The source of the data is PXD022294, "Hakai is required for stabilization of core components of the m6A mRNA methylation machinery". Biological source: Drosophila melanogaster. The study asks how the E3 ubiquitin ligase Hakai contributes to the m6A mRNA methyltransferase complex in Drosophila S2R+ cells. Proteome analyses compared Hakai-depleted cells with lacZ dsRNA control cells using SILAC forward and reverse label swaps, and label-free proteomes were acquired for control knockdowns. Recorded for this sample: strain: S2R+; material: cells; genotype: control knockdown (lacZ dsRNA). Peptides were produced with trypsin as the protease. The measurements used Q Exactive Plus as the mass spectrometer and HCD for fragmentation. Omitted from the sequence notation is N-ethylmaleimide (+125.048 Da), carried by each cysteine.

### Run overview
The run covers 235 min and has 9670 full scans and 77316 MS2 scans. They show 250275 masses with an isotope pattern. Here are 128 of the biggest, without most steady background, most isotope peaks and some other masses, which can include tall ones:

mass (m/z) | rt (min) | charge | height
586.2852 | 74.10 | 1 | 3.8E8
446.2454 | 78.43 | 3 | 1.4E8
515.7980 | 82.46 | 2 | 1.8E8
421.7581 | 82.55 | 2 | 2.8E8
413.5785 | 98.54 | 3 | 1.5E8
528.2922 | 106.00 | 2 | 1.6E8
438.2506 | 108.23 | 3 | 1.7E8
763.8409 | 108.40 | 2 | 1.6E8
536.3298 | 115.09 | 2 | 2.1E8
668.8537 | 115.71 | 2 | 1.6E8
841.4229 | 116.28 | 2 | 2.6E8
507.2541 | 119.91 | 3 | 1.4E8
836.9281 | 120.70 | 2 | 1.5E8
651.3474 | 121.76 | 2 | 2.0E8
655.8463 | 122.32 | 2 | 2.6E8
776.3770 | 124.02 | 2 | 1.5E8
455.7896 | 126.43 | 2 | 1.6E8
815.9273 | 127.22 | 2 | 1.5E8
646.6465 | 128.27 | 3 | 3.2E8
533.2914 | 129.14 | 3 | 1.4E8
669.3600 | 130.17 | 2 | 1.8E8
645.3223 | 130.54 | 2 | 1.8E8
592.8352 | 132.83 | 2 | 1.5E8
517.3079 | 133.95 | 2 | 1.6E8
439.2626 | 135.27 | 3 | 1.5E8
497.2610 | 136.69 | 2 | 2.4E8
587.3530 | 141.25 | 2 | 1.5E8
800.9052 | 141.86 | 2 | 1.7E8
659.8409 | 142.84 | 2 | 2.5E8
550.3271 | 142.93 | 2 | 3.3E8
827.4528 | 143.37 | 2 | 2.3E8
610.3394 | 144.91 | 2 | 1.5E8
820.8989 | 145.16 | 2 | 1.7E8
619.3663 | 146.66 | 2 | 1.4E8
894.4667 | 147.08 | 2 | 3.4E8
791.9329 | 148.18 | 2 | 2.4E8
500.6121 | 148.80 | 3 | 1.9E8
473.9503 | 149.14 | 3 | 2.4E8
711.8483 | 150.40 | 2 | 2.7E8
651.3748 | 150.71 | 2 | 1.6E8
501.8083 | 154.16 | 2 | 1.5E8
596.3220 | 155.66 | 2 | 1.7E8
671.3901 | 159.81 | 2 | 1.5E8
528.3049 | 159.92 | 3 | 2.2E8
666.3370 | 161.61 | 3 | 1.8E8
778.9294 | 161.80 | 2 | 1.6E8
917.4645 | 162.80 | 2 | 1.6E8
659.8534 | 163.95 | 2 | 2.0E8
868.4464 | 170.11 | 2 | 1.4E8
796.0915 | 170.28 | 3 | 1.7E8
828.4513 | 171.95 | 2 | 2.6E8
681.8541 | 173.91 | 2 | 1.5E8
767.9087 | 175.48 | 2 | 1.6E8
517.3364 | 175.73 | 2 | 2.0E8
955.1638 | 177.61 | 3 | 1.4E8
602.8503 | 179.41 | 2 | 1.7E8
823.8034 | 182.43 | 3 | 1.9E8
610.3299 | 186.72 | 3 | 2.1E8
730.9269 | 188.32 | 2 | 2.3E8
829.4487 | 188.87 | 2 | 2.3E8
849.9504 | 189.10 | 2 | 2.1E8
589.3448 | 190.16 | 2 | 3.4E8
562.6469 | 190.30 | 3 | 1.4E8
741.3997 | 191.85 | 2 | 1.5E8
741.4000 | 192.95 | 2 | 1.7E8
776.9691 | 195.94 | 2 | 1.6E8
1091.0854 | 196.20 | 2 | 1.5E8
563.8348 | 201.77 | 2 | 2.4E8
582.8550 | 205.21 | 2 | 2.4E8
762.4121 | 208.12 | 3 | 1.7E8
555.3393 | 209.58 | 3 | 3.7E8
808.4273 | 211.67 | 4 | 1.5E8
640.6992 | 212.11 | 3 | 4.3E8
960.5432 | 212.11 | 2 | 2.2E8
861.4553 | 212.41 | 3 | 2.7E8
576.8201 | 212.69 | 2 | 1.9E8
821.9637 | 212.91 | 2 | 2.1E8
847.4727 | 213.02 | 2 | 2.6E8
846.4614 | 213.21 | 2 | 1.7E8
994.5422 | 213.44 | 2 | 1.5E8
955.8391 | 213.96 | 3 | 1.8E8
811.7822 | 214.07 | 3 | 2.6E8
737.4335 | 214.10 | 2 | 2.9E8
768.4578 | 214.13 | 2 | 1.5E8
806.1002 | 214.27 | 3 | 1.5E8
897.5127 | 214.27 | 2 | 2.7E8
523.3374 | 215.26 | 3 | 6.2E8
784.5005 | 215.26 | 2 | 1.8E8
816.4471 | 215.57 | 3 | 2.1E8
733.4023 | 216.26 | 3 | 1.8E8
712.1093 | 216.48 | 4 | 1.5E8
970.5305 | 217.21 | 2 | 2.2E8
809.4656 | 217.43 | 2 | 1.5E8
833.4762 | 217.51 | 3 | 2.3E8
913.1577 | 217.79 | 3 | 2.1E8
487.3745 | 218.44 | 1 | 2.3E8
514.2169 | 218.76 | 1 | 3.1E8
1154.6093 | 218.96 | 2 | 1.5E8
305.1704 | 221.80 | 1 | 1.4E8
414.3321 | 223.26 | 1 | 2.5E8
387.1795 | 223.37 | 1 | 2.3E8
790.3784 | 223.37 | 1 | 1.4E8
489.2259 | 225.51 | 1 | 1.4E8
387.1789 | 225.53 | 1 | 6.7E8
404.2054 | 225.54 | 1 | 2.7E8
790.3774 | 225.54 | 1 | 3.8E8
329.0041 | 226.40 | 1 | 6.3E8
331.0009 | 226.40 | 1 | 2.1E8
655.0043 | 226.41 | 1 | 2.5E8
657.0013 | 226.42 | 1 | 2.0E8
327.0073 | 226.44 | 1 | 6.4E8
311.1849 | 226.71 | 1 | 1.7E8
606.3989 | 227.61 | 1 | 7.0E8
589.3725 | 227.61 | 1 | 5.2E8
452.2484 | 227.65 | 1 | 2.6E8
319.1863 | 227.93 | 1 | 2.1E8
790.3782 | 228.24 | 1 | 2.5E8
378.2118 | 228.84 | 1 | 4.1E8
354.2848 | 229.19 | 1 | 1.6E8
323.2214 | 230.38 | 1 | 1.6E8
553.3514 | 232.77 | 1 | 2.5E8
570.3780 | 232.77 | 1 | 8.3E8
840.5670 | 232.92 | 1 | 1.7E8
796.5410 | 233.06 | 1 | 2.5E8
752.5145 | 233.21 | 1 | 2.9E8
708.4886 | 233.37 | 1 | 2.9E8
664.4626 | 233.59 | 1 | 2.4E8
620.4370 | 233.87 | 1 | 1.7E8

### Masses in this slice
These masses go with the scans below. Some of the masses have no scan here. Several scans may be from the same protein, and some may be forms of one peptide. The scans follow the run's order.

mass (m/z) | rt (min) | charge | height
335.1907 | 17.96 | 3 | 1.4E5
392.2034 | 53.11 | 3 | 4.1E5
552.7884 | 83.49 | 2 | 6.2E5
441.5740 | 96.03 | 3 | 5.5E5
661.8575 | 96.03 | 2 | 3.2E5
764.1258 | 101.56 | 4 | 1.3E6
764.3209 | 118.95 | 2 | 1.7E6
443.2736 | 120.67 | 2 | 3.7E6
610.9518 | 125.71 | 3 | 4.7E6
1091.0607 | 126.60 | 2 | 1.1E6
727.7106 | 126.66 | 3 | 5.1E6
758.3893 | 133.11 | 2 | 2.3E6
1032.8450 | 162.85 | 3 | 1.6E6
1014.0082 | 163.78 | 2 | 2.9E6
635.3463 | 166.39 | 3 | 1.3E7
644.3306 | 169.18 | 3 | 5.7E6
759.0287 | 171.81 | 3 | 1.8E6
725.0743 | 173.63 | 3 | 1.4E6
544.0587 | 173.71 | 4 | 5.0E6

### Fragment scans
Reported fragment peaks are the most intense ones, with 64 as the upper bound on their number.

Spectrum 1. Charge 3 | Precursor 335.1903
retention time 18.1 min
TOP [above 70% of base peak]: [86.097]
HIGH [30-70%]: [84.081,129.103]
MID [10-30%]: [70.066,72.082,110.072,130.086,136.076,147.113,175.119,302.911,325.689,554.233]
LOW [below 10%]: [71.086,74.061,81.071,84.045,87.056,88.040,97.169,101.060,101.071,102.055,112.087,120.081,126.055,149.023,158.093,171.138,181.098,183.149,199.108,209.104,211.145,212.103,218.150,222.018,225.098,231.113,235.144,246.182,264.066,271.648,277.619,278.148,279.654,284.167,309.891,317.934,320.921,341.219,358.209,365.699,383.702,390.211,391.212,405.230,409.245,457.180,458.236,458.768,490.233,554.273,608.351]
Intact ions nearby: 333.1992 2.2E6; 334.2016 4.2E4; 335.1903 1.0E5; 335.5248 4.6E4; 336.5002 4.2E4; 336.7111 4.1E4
Fragment matches:
86.10 → imm(L/I)
129.10 → y1-H2O
84.08 → imm(K-NH3)
72.08 → imm(V)
147.11 → y1
136.08 → imm(Y)
130.09 → y1-NH3
110.07 → imm(H)
74.06 → y1^2+
84.05 → imm(E-H2O)
102.06 → imm(E)
409.25 → y3
225.10 → b2
246.18 → y2
458.77 → y7^2+
Rank 1: SHKEIYVK, probability 0.95
Protein: RE12428p (fra-RA, C3KGI5)

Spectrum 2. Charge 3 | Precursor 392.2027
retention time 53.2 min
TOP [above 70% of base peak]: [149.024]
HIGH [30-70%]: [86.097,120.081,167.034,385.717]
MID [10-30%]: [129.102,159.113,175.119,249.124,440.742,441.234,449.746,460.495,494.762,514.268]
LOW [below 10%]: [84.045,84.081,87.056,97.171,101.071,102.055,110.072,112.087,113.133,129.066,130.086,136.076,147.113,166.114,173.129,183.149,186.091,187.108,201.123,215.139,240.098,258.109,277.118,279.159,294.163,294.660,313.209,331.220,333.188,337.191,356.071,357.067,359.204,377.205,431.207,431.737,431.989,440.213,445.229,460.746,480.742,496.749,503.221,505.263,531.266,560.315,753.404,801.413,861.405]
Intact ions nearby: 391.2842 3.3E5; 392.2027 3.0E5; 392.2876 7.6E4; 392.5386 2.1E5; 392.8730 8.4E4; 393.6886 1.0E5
Fragment matches:
120.08 → imm(F)
86.10 → imm(L/I)
385.72 → y6^2+
514.27 → y8^2+
441.23 → y7-NH3^2+
249.12 → a2
449.75 → y7^2+
175.12 → y1
440.74 → y7-H2O^2+
505.26 → y8-H2O^2+
331.22 → y2
84.05 → imm(E-H2O)
101.07 → imm(Q)
277.12 → b2
102.06 → imm(E)
112.09 → imm(R-NH3)
166.11 → y2^2+
440.21 → int. PLND
87.06 → imm(N)
377.21 → y6-NH3^2+
240.10 → int. EQ-H2O
313.21 → y2-H2O
337.19 → y5^2+
753.40 → y6-NH3
258.11 → int. EQ
Rank 1: FEQPLNDRR, probability 0.99
Protein: RE12428p (fra-RA, C3KGI5)

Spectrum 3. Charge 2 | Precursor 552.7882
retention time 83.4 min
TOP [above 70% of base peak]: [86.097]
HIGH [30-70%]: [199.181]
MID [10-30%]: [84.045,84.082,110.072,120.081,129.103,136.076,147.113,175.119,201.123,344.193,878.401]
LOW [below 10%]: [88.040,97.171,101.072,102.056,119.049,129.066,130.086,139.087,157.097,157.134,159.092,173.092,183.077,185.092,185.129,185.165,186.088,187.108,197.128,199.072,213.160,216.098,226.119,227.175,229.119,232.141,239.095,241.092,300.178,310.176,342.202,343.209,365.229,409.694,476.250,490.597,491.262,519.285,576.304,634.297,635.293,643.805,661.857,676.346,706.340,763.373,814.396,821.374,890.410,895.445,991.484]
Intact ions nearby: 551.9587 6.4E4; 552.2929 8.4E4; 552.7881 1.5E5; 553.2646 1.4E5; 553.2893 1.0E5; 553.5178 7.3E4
Fragment matches:
86.10 → imm(L/I)
199.18 → a2
344.19 → y3-H2O
878.40 → y7
129.10 → y1-H2O
84.08 → imm(K-NH3)
84.05 → imm(Q-NH3)
147.11 → y1
201.12 → int. LD-CO
227.18 → b2
991.48 → y8
101.07 → imm(Q)
130.09 → y1-NH3
229.12 → int. LD
763.37 → y6
342.20 → b3
676.35 → y5
88.04 → imm(D)
159.09 → imm(W)
216.10 → int. QS
Rank 1: ILDSWQQSK, probability 0.99
Protein: RE12428p (fra-RA, C3KGI5)

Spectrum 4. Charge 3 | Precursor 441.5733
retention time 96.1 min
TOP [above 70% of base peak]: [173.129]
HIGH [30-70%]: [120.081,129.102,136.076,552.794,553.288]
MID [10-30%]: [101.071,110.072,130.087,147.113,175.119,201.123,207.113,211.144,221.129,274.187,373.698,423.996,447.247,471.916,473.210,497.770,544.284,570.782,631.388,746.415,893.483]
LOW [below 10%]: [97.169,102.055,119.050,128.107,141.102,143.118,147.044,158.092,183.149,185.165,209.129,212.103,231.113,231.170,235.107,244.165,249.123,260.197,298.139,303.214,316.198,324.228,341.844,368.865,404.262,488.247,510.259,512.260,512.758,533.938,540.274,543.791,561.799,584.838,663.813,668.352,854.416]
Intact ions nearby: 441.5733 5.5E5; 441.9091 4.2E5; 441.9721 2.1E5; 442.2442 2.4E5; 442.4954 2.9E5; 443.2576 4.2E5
Fragment matches:
173.13 → a2
120.08 → imm(F)
553.29 → y9-NH3^2+
552.79 → y9-H2O^2+
175.12 → y1
201.12 → b2
497.77 → y8^2+
101.07 → imm(Q)
447.25 → y7^2+
746.42 → y6
221.13 → int. TF-CO
631.39 → y5
893.48 → y7
404.26 → y3
561.80 → y9^2+
316.20 → y5^2+
303.21 → y2
249.12 → int. TF
231.11 → int. TF-H2O
158.09 → y1-NH3
Rank 1: SLQTFDNLTKR, probability 0.99
Protein: RE12428p (fra-RA, C3KGI5)

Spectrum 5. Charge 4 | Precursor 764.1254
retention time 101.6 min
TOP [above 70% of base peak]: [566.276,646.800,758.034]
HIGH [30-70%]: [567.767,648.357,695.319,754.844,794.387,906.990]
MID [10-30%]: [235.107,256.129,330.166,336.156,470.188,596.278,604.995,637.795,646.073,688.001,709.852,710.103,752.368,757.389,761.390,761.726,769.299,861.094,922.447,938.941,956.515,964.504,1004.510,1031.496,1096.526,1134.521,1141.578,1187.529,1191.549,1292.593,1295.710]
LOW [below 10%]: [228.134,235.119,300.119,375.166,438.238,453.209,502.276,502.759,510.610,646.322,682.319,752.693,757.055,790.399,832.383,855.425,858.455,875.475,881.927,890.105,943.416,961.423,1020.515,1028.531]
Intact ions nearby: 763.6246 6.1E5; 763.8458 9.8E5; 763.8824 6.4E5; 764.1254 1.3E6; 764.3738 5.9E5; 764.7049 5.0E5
Fragment matches:
906.99 → y18^2+
648.36 → y13^2+
861.09 → y25^3+
605.00 → y18^3+
761.73 → y22^3+ 13C
709.85 → y28^4+
710.10 → y28^4+ 13C
256.13 → int. SPA
964.50 → y19^2+
470.19 → int. PEQD
1295.71 → y13
956.52 → y9
761.39 → y22^3+
1141.58 → y22^2+
510.61 → y15^3+
300.12 → int. SPD
890.11 → y26^3+
858.46 → y17^2+
453.21 → b5-H2O
790.40 → y23^3+
1028.53 → y20^2+
Rank 1: QSPASPDSPEQDPSVPHPGGKPLDSGLQAR selected as M+2, probability 0.90
Protein: RE12428p (fra-RA, C3KGI5)

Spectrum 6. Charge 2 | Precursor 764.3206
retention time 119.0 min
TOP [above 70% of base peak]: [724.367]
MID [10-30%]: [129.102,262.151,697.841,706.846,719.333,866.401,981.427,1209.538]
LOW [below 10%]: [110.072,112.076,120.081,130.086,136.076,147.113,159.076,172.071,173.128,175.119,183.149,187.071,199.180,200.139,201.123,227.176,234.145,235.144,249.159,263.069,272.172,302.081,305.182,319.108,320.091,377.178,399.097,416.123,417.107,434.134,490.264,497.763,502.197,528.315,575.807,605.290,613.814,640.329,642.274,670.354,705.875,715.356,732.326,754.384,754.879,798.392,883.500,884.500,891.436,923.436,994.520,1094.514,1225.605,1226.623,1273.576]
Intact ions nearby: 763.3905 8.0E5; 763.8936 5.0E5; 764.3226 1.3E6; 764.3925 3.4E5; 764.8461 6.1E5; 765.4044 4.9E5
Fragment matches:
981.43 → y8
262.15 → y2
866.40 → y7
1209.54 → y10
719.33 → y6
1094.51 → y9
175.12 → y1
417.11 → b4-NH3
605.29 → y5
377.18 → y3
434.13 → b4
319.11 → b3
490.26 → y4
302.08 → b3-NH3
120.08 → imm(F)
172.07 → b2
320.09 → int. GM[Oxidation]D
732.33 → parent-CH4SO^2+
416.12 → b4-H2O
Rank 1: NGM[Oxidation]DLDFNDLDSR, probability 0.99
Protein: RE12428p (fra-RA, C3KGI5)

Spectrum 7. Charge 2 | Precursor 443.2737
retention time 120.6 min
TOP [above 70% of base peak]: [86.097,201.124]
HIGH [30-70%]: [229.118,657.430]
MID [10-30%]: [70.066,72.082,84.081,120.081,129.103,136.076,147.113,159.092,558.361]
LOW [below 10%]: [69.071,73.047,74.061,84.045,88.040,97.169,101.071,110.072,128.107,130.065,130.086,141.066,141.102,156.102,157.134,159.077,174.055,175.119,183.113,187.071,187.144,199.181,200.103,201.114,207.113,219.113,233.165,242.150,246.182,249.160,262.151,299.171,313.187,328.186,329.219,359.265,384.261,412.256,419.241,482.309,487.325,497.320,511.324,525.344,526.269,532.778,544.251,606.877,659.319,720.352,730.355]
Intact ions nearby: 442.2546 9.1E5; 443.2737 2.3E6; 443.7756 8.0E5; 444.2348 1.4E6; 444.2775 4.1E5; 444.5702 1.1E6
Fragment matches:
201.12 → a2
86.10 → imm(L/I)
229.12 → b2
657.43 → y6
72.08 → imm(V)
558.36 → y5
129.10 → y1-H2O
147.11 → y1
84.08 → imm(K-NH3)
299.17 → int. VAQ
412.26 → int. LVAQ
101.07 → imm(Q)
130.09 → y1-NH3
313.19 → int. AQI
246.18 → y2
200.10 → int. AQ
84.05 → imm(Q-NH3)
359.27 → y3
88.04 → a1
487.33 → y4
242.15 → int. QI
329.22 → y6^2+
328.19 → b3
Rank 1: DLVAQIVK, probability 0.99
Protein: RE12428p (fra-RA, C3KGI5)

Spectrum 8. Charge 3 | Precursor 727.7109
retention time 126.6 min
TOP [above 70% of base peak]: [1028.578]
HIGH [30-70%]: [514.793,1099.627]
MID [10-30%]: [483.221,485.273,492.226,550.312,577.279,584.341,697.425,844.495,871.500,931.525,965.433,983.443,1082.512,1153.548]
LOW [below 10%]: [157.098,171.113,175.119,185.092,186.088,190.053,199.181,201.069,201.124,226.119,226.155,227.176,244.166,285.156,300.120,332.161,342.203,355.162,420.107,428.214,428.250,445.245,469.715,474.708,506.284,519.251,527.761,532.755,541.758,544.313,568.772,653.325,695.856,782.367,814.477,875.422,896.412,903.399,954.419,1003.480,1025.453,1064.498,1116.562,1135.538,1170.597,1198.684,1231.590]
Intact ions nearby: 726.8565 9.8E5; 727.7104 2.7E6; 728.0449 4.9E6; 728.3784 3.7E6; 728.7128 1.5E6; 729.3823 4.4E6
Fragment matches:
1028.58 → y10
514.79 → y10^2+
483.22 → b10-H2O^2+
485.27 → y5
1153.55 → b12
492.23 → b10^2+
983.44 → b10
965.43 → b10-H2O
584.34 → y6
931.53 → y9
1082.51 → b11
550.31 → y11^2+
577.28 → b12^2+
697.43 → y7
844.50 → y8
428.21 → b4
782.37 → b8
506.28 → y10-NH3^2+
532.76 → b11-H2O^2+
244.17 → y2
541.76 → b11^2+
653.33 → b7
1198.68 → y12
185.09 → int. PS
428.25 → y4
445.25 → int. PSFL
896.41 → b9
300.12 → int. PSD
355.16 → int. PGAE
157.10 → b3^2+
332.16 → int. PSF
1064.50 → b11-H2O
226.16 → b2
1135.54 → b12-H2O
226.12 → int. PGA
544.31 → int. PSFLV
171.11 → int. VA
Rank 1: KPSDPGAENSVAPSFLVGPSPK, probability 0.99
Protein: RE12428p (fra-RA, C3KGI5)

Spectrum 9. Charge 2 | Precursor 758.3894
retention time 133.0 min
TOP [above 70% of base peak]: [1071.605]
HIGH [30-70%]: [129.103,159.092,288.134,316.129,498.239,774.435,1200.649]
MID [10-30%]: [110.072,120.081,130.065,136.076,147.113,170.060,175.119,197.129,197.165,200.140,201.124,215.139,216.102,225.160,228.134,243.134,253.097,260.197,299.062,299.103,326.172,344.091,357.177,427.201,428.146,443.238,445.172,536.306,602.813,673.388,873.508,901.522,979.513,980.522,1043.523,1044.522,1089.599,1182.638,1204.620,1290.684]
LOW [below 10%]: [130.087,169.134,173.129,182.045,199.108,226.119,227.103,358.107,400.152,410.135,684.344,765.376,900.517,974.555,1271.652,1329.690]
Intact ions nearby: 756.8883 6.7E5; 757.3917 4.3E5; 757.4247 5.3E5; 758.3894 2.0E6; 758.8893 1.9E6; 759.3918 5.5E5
Fragment matches:
1071.61 → y10
316.13 → b2
774.44 → y7
159.09 → imm(W)
129.10 → y1-H2O
1200.65 → y11
288.13 → a2
445.17 → b3
536.31 → y10^2+
147.11 → y1
260.20 → y2
243.13 → int. EI
215.14 → int. EI-CO
873.51 → y8
673.39 → y6
1182.64 → y11-H2O
201.12 → int. TV
1329.69 → y12
227.10 → int. EP
173.13 → int. TV-CO
974.56 → y9
130.09 → y1-NH3
199.11 → int. PT
Rank 1: WEEPTVTNGEILK, probability 0.99
Protein: RE12428p (fra-RA, C3KGI5)

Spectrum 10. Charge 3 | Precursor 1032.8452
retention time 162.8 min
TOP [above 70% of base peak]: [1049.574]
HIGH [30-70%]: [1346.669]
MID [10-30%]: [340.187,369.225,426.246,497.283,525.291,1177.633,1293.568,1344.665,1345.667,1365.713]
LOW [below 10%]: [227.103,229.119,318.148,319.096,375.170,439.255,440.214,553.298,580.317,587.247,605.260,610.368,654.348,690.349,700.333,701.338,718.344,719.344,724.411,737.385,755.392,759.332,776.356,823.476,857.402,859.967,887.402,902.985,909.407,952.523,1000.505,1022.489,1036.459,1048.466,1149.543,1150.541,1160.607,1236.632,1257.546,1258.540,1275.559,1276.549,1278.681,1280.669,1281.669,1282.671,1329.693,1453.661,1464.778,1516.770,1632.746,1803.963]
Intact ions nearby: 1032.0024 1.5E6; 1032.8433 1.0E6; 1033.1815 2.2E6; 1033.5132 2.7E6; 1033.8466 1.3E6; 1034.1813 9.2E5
Fragment matches:
1049.57 → y10
340.19 → int. PLE
426.25 → y4
1365.71 → y13
497.28 → y5
525.29 → y10^2+
1293.57 → b14
1177.63 → y11
369.23 → y3
1278.68 → y12
1276.55 → b14-NH3
724.41 → y7
439.26 → int. PLEV
1275.56 → b14-H2O
823.48 → y8
227.10 → int. PE
1464.78 → y14
776.36 → b7
580.32 → y11-H2O^2+
759.33 → b7-NH3
229.12 → b2
610.37 → y6
1632.75 → b17
1160.61 → y11-NH3
952.52 → y9
1803.96 → y17
440.21 → int. PEVN
1048.47 → b11
553.30 → int. PEVNI
Rank 1: VEANTNFGSGASSAPLEVSTQPEVNIAGPPR, probability 0.99
Protein: RE12428p (fra-RA, C3KGI5)

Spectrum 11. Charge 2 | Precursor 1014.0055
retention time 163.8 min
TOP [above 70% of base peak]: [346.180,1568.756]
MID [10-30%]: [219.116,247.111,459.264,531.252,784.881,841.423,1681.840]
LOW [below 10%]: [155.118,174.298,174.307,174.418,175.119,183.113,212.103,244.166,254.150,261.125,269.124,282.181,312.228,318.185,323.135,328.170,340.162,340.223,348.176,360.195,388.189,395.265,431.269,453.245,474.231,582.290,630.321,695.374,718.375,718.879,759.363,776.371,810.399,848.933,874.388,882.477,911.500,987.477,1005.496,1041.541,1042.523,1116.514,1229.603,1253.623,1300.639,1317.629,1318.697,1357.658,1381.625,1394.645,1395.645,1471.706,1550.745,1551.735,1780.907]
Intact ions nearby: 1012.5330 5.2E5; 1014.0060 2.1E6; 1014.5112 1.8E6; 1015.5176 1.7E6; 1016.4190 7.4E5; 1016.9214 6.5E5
Fragment matches:
1568.76 → y15
346.18 → b3
247.11 → b2
784.88 → y15^2+
459.26 → b4
531.25 → y5
1681.84 → y16
219.12 → a2
841.42 → y16^2+
395.27 → b4-CH4SO
1229.60 → y11
759.36 → y7
1116.51 → y10
987.48 → y9
318.19 → a3
874.39 → y8
282.18 → b3-CH4SO
1551.74 → y15-NH3
1357.66 → y13
175.12 → y1
630.32 → y6
431.27 → a4
474.23 → y4
1471.71 → y14
1780.91 → y17
1300.64 → y12
776.37 → y15-NH3^2+
453.25 → int. PNGAL
254.15 → int. VGP
1550.75 → y15-H2O
340.16 → int. PNGA
183.11 → b2-CH4SO
1005.50 → parent-NH3^2+
582.29 → int. PNGALE
212.10 → int. PN
911.50 → b9
328.17 → b3-H2O
269.12 → int. PNG
312.23 → int. VVL
Rank 1: M[Oxidation]VVLPNGALEIDEVGPSDR, probability 0.99
Protein: RE12428p (fra-RA, C3KGI5)

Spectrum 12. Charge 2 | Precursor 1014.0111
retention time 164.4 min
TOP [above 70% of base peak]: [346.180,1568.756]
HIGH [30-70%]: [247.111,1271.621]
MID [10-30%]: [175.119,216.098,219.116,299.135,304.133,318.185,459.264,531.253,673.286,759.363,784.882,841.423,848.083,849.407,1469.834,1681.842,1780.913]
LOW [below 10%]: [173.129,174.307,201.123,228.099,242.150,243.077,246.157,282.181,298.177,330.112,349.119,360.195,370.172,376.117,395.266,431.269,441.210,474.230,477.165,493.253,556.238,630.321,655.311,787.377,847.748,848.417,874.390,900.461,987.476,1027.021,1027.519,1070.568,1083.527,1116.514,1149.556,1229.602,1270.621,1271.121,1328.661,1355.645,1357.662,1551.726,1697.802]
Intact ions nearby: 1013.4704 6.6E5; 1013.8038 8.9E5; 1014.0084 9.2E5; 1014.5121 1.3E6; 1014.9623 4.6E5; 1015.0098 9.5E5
Same precursor as scan 11. The peaks in common include scan 11's y10, y11, y13, y15, y15^2+, y16, y16^2+ and y17.
Fragment matches:
1568.76 → y15
346.18 → b3
247.11 → b2
784.88 → y15^2+
1681.84 → y16
531.25 → y5
219.12 → a2
459.26 → b4
841.42 → y16^2+
318.19 → a3
175.12 → y1
759.36 → y7
1780.91 → y17
987.48 → y9
1116.51 → y10
874.39 → y8
1357.66 → y13
1229.60 → y11
395.27 → b4-CH4SO
242.15 → int. GAL
282.18 → b3-CH4SO
630.32 → y6
1551.73 → y15-NH3
474.23 → y4
431.27 → a4
Rank 1: M[Oxidation]VVLPNGALEIDEVGPSDR, probability 0.99
Protein: RE12428p (fra-RA, C3KGI5)

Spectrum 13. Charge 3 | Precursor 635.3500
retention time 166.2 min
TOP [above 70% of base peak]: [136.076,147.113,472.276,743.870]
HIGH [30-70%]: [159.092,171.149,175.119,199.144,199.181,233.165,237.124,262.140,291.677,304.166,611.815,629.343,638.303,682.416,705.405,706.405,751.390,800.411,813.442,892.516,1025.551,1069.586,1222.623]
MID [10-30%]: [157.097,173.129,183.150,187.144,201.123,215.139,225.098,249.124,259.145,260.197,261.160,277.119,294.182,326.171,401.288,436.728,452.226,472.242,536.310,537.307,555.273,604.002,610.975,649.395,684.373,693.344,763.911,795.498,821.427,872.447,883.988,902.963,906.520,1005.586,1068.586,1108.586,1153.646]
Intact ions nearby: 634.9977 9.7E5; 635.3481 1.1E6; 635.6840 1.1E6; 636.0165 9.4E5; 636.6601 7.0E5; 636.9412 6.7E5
Fragment matches:
472.28 → y4
147.11 → y1
892.52 → y8-H2O
682.42 → y6
629.34 → parent-H2O^3+
638.30 → b5
262.14 → y2
1025.55 → y9
813.44 → b14-NH3^2+
611.82 → b10^2+
751.39 → b6
1222.62 → b10
159.09 → imm(W)
555.27 → b9^2+
225.10 → b2
883.99 → y15^2+
326.17 → int. DLP
1153.65 → y10
452.23 → b4
536.31 → int. PLPLD
795.50 → y7
472.24 → int. LKDD
Rank 1: HSVQWLKDDLPLPLDK, probability 0.99
Protein: RE12428p (fra-RA, C3KGI5)
Probable second peptide in the scan: VGFITYNSTVHFYNIK, charge 3, m/z 635.00; its peaks: b2 157.10, y2 260.20, b3 304.17, y4 537.31, y5 684.37, y6 821.43, y9 1108.59

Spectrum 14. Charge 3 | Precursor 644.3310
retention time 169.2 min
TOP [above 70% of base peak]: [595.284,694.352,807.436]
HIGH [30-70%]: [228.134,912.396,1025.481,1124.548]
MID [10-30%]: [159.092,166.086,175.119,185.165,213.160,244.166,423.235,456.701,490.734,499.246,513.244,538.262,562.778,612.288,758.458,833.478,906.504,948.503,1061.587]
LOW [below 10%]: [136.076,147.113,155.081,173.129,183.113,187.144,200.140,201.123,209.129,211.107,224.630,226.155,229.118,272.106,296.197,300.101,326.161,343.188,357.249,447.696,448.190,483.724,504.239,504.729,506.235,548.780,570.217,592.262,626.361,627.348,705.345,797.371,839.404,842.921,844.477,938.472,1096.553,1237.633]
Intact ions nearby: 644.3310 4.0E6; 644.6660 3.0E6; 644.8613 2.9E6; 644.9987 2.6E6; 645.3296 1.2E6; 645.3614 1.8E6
Fragment matches:
595.28 → y5
807.44 → y7
694.35 → y6
1124.55 → b10
912.40 → b8
1025.48 → b9
906.50 → y8
513.24 → b9^2+
185.17 → int. LV-CO
456.70 → b8^2+
423.24 → y3
159.09 → imm(W)
562.78 → b10^2+
175.12 → y1
612.29 → b5
213.16 → int. LV
538.26 → y4
1096.55 → a10
1237.63 → b11
201.12 → int. DL-CO
448.19 → b8-NH3^2+
797.37 → b7
229.12 → int. DL
504.73 → b9-NH3^2+
343.19 → b2
504.24 → b9-H2O^2+
447.70 → b8-H2O^2+
155.08 → int. GP
326.16 → b2-NH3
Rank 1: WRGPDGQDLVIVGDTFR, probability 0.99
Protein: RE12428p (fra-RA, C3KGI5)
Probable second peptide in the scan: LNIDAEYLIPK, charge 2, m/z 644.86; its peaks: y1 147.11, b2 228.13, y2 244.17, y3 357.25, y7 833.48, y8 948.50, y9 1061.59

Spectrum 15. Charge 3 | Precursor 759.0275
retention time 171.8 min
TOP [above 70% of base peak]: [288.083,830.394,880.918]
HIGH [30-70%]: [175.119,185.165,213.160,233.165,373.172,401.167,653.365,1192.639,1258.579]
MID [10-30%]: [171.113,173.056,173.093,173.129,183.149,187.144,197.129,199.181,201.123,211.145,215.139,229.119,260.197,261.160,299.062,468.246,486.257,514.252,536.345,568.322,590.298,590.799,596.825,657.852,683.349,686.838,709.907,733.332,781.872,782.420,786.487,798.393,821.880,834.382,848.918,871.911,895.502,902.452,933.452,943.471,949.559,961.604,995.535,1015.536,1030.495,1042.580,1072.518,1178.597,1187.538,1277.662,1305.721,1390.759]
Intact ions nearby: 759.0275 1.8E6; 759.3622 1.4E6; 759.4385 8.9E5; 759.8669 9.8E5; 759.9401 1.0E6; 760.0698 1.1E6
Fragment matches:
288.08 → b3
830.39 → y14^2+
880.92 → y15^2+
401.17 → b4
373.17 → a4
683.35 → y6
848.92 → y15-CH4SO^2+
798.39 → y14-CH4SO^2+
568.32 → y5
782.42 → y7
821.88 → y14-NH3^2+
486.26 → a5
871.91 → y15-H2O^2+
895.50 → y8
260.20 → y2
514.25 → b5
781.87 → y13^2+
173.06 → b2
Rank 1: N[Deamidated]GDLITPNDYM[Oxidation]QLVDGHNLK selected as M+1, probability 0.90
Protein: RE12428p (fra-RA, C3KGI5)

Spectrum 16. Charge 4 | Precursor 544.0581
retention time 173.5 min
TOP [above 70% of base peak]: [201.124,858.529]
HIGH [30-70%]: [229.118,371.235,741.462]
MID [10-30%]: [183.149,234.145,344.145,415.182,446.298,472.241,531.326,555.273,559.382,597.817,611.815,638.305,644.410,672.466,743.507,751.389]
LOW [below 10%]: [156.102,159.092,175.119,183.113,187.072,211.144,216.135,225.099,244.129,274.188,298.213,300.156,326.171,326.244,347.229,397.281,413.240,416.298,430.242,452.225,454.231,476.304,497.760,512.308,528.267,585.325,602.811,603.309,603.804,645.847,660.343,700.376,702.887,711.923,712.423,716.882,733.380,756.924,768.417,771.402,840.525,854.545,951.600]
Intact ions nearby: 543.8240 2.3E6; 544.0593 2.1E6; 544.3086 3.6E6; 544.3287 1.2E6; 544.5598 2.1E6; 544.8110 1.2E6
Against scan 13, this peptide measures about 269.18 Da heavier. The peaks in common include scan 13's b2, b4, b5, b6, b9^2+ and b10^2+. Moved by the same mass: that scan's y1 to 416.30 (y3 here), y2 to 531.33 (y4 here), y4 to 741.46 (y6 here), y6 to 951.60 (y8 here).
Fragment matches:
741.46 → y6
371.24 → y6^2+
611.82 → b10^2+
344.15 → int. DDL
555.27 → b9^2+
751.39 → b6
531.33 → y4
472.24 → int. LKDD
644.41 → y5
638.31 → b5
416.30 → y3
452.23 → b4
716.88 → b12^2+
175.12 → y1
660.34 → b11^2+
159.09 → imm(W)
951.60 → y8
497.76 → b8^2+
854.55 → y7
326.17 → int. DLP
225.10 → b2
603.31 → b10-H2O^2+ 13C
733.38 → b6-H2O
712.42 → y12^2+ 13C
602.81 → b10-H2O^2+
476.30 → y8^2+
711.92 → y12^2+
Rank 1: HSVQWLKDDLPLPLDKLR, probability 0.99
Protein: RE12428p (fra-RA, C3KGI5)

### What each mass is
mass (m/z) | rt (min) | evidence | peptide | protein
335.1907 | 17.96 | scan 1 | SHKEIYVK | fra-RA
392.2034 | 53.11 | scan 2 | FEQPLNDRR | fra-RA
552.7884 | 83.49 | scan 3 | ILDSWQQSK | fra-RA
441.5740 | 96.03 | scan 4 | SLQTFDNLTKR | fra-RA
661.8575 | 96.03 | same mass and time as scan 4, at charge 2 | SLQTFDNLTKR | fra-RA
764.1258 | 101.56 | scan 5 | QSPASPDSPEQDPSVPHPGGKPLDSGLQAR selected as M+2 | fra-RA
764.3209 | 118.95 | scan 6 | NGM[Oxidation]DLDFNDLDSR | fra-RA
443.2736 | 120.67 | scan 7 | DLVAQIVK | fra-RA
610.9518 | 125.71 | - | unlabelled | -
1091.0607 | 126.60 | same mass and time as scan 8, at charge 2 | KPSDPGAENSVAPSFLVGPSPK | fra-RA
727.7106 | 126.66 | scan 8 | KPSDPGAENSVAPSFLVGPSPK | fra-RA
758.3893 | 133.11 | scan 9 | WEEPTVTNGEILK | fra-RA
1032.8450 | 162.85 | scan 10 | VEANTNFGSGASSAPLEVSTQPEVNIAGPPR | fra-RA
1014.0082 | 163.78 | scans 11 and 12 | M[Oxidation]VVLPNGALEIDEVGPSDR | fra-RA
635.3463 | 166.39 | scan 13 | HSVQWLKDDLPLPLDK | fra-RA
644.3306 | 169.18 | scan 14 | WRGPDGQDLVIVGDTFR | fra-RA
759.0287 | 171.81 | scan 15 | N[Deamidated]GDLITPNDYM[Oxidation]QLVDGHNLK selected as M+1 | fra-RA
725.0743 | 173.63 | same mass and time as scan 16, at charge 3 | HSVQWLKDDLPLPLDKLR | fra-RA
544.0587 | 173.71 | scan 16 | HSVQWLKDDLPLPLDKLR | fra-RA

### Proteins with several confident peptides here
- Scans 1, 2, 3, 4, 5, 6, 7, 8, 9, 10, 11, 12, 13, 14, 15 and 16: 15 peptides of RE12428p (fra-RA, C3KGI5). These scans cover residues 80-96, 178-214, 239-260, 287-299, 380-399, 449-459, 506-514, 563-571, 580-609, 616-623, 684-714 and 722-742 of its 1526 residues.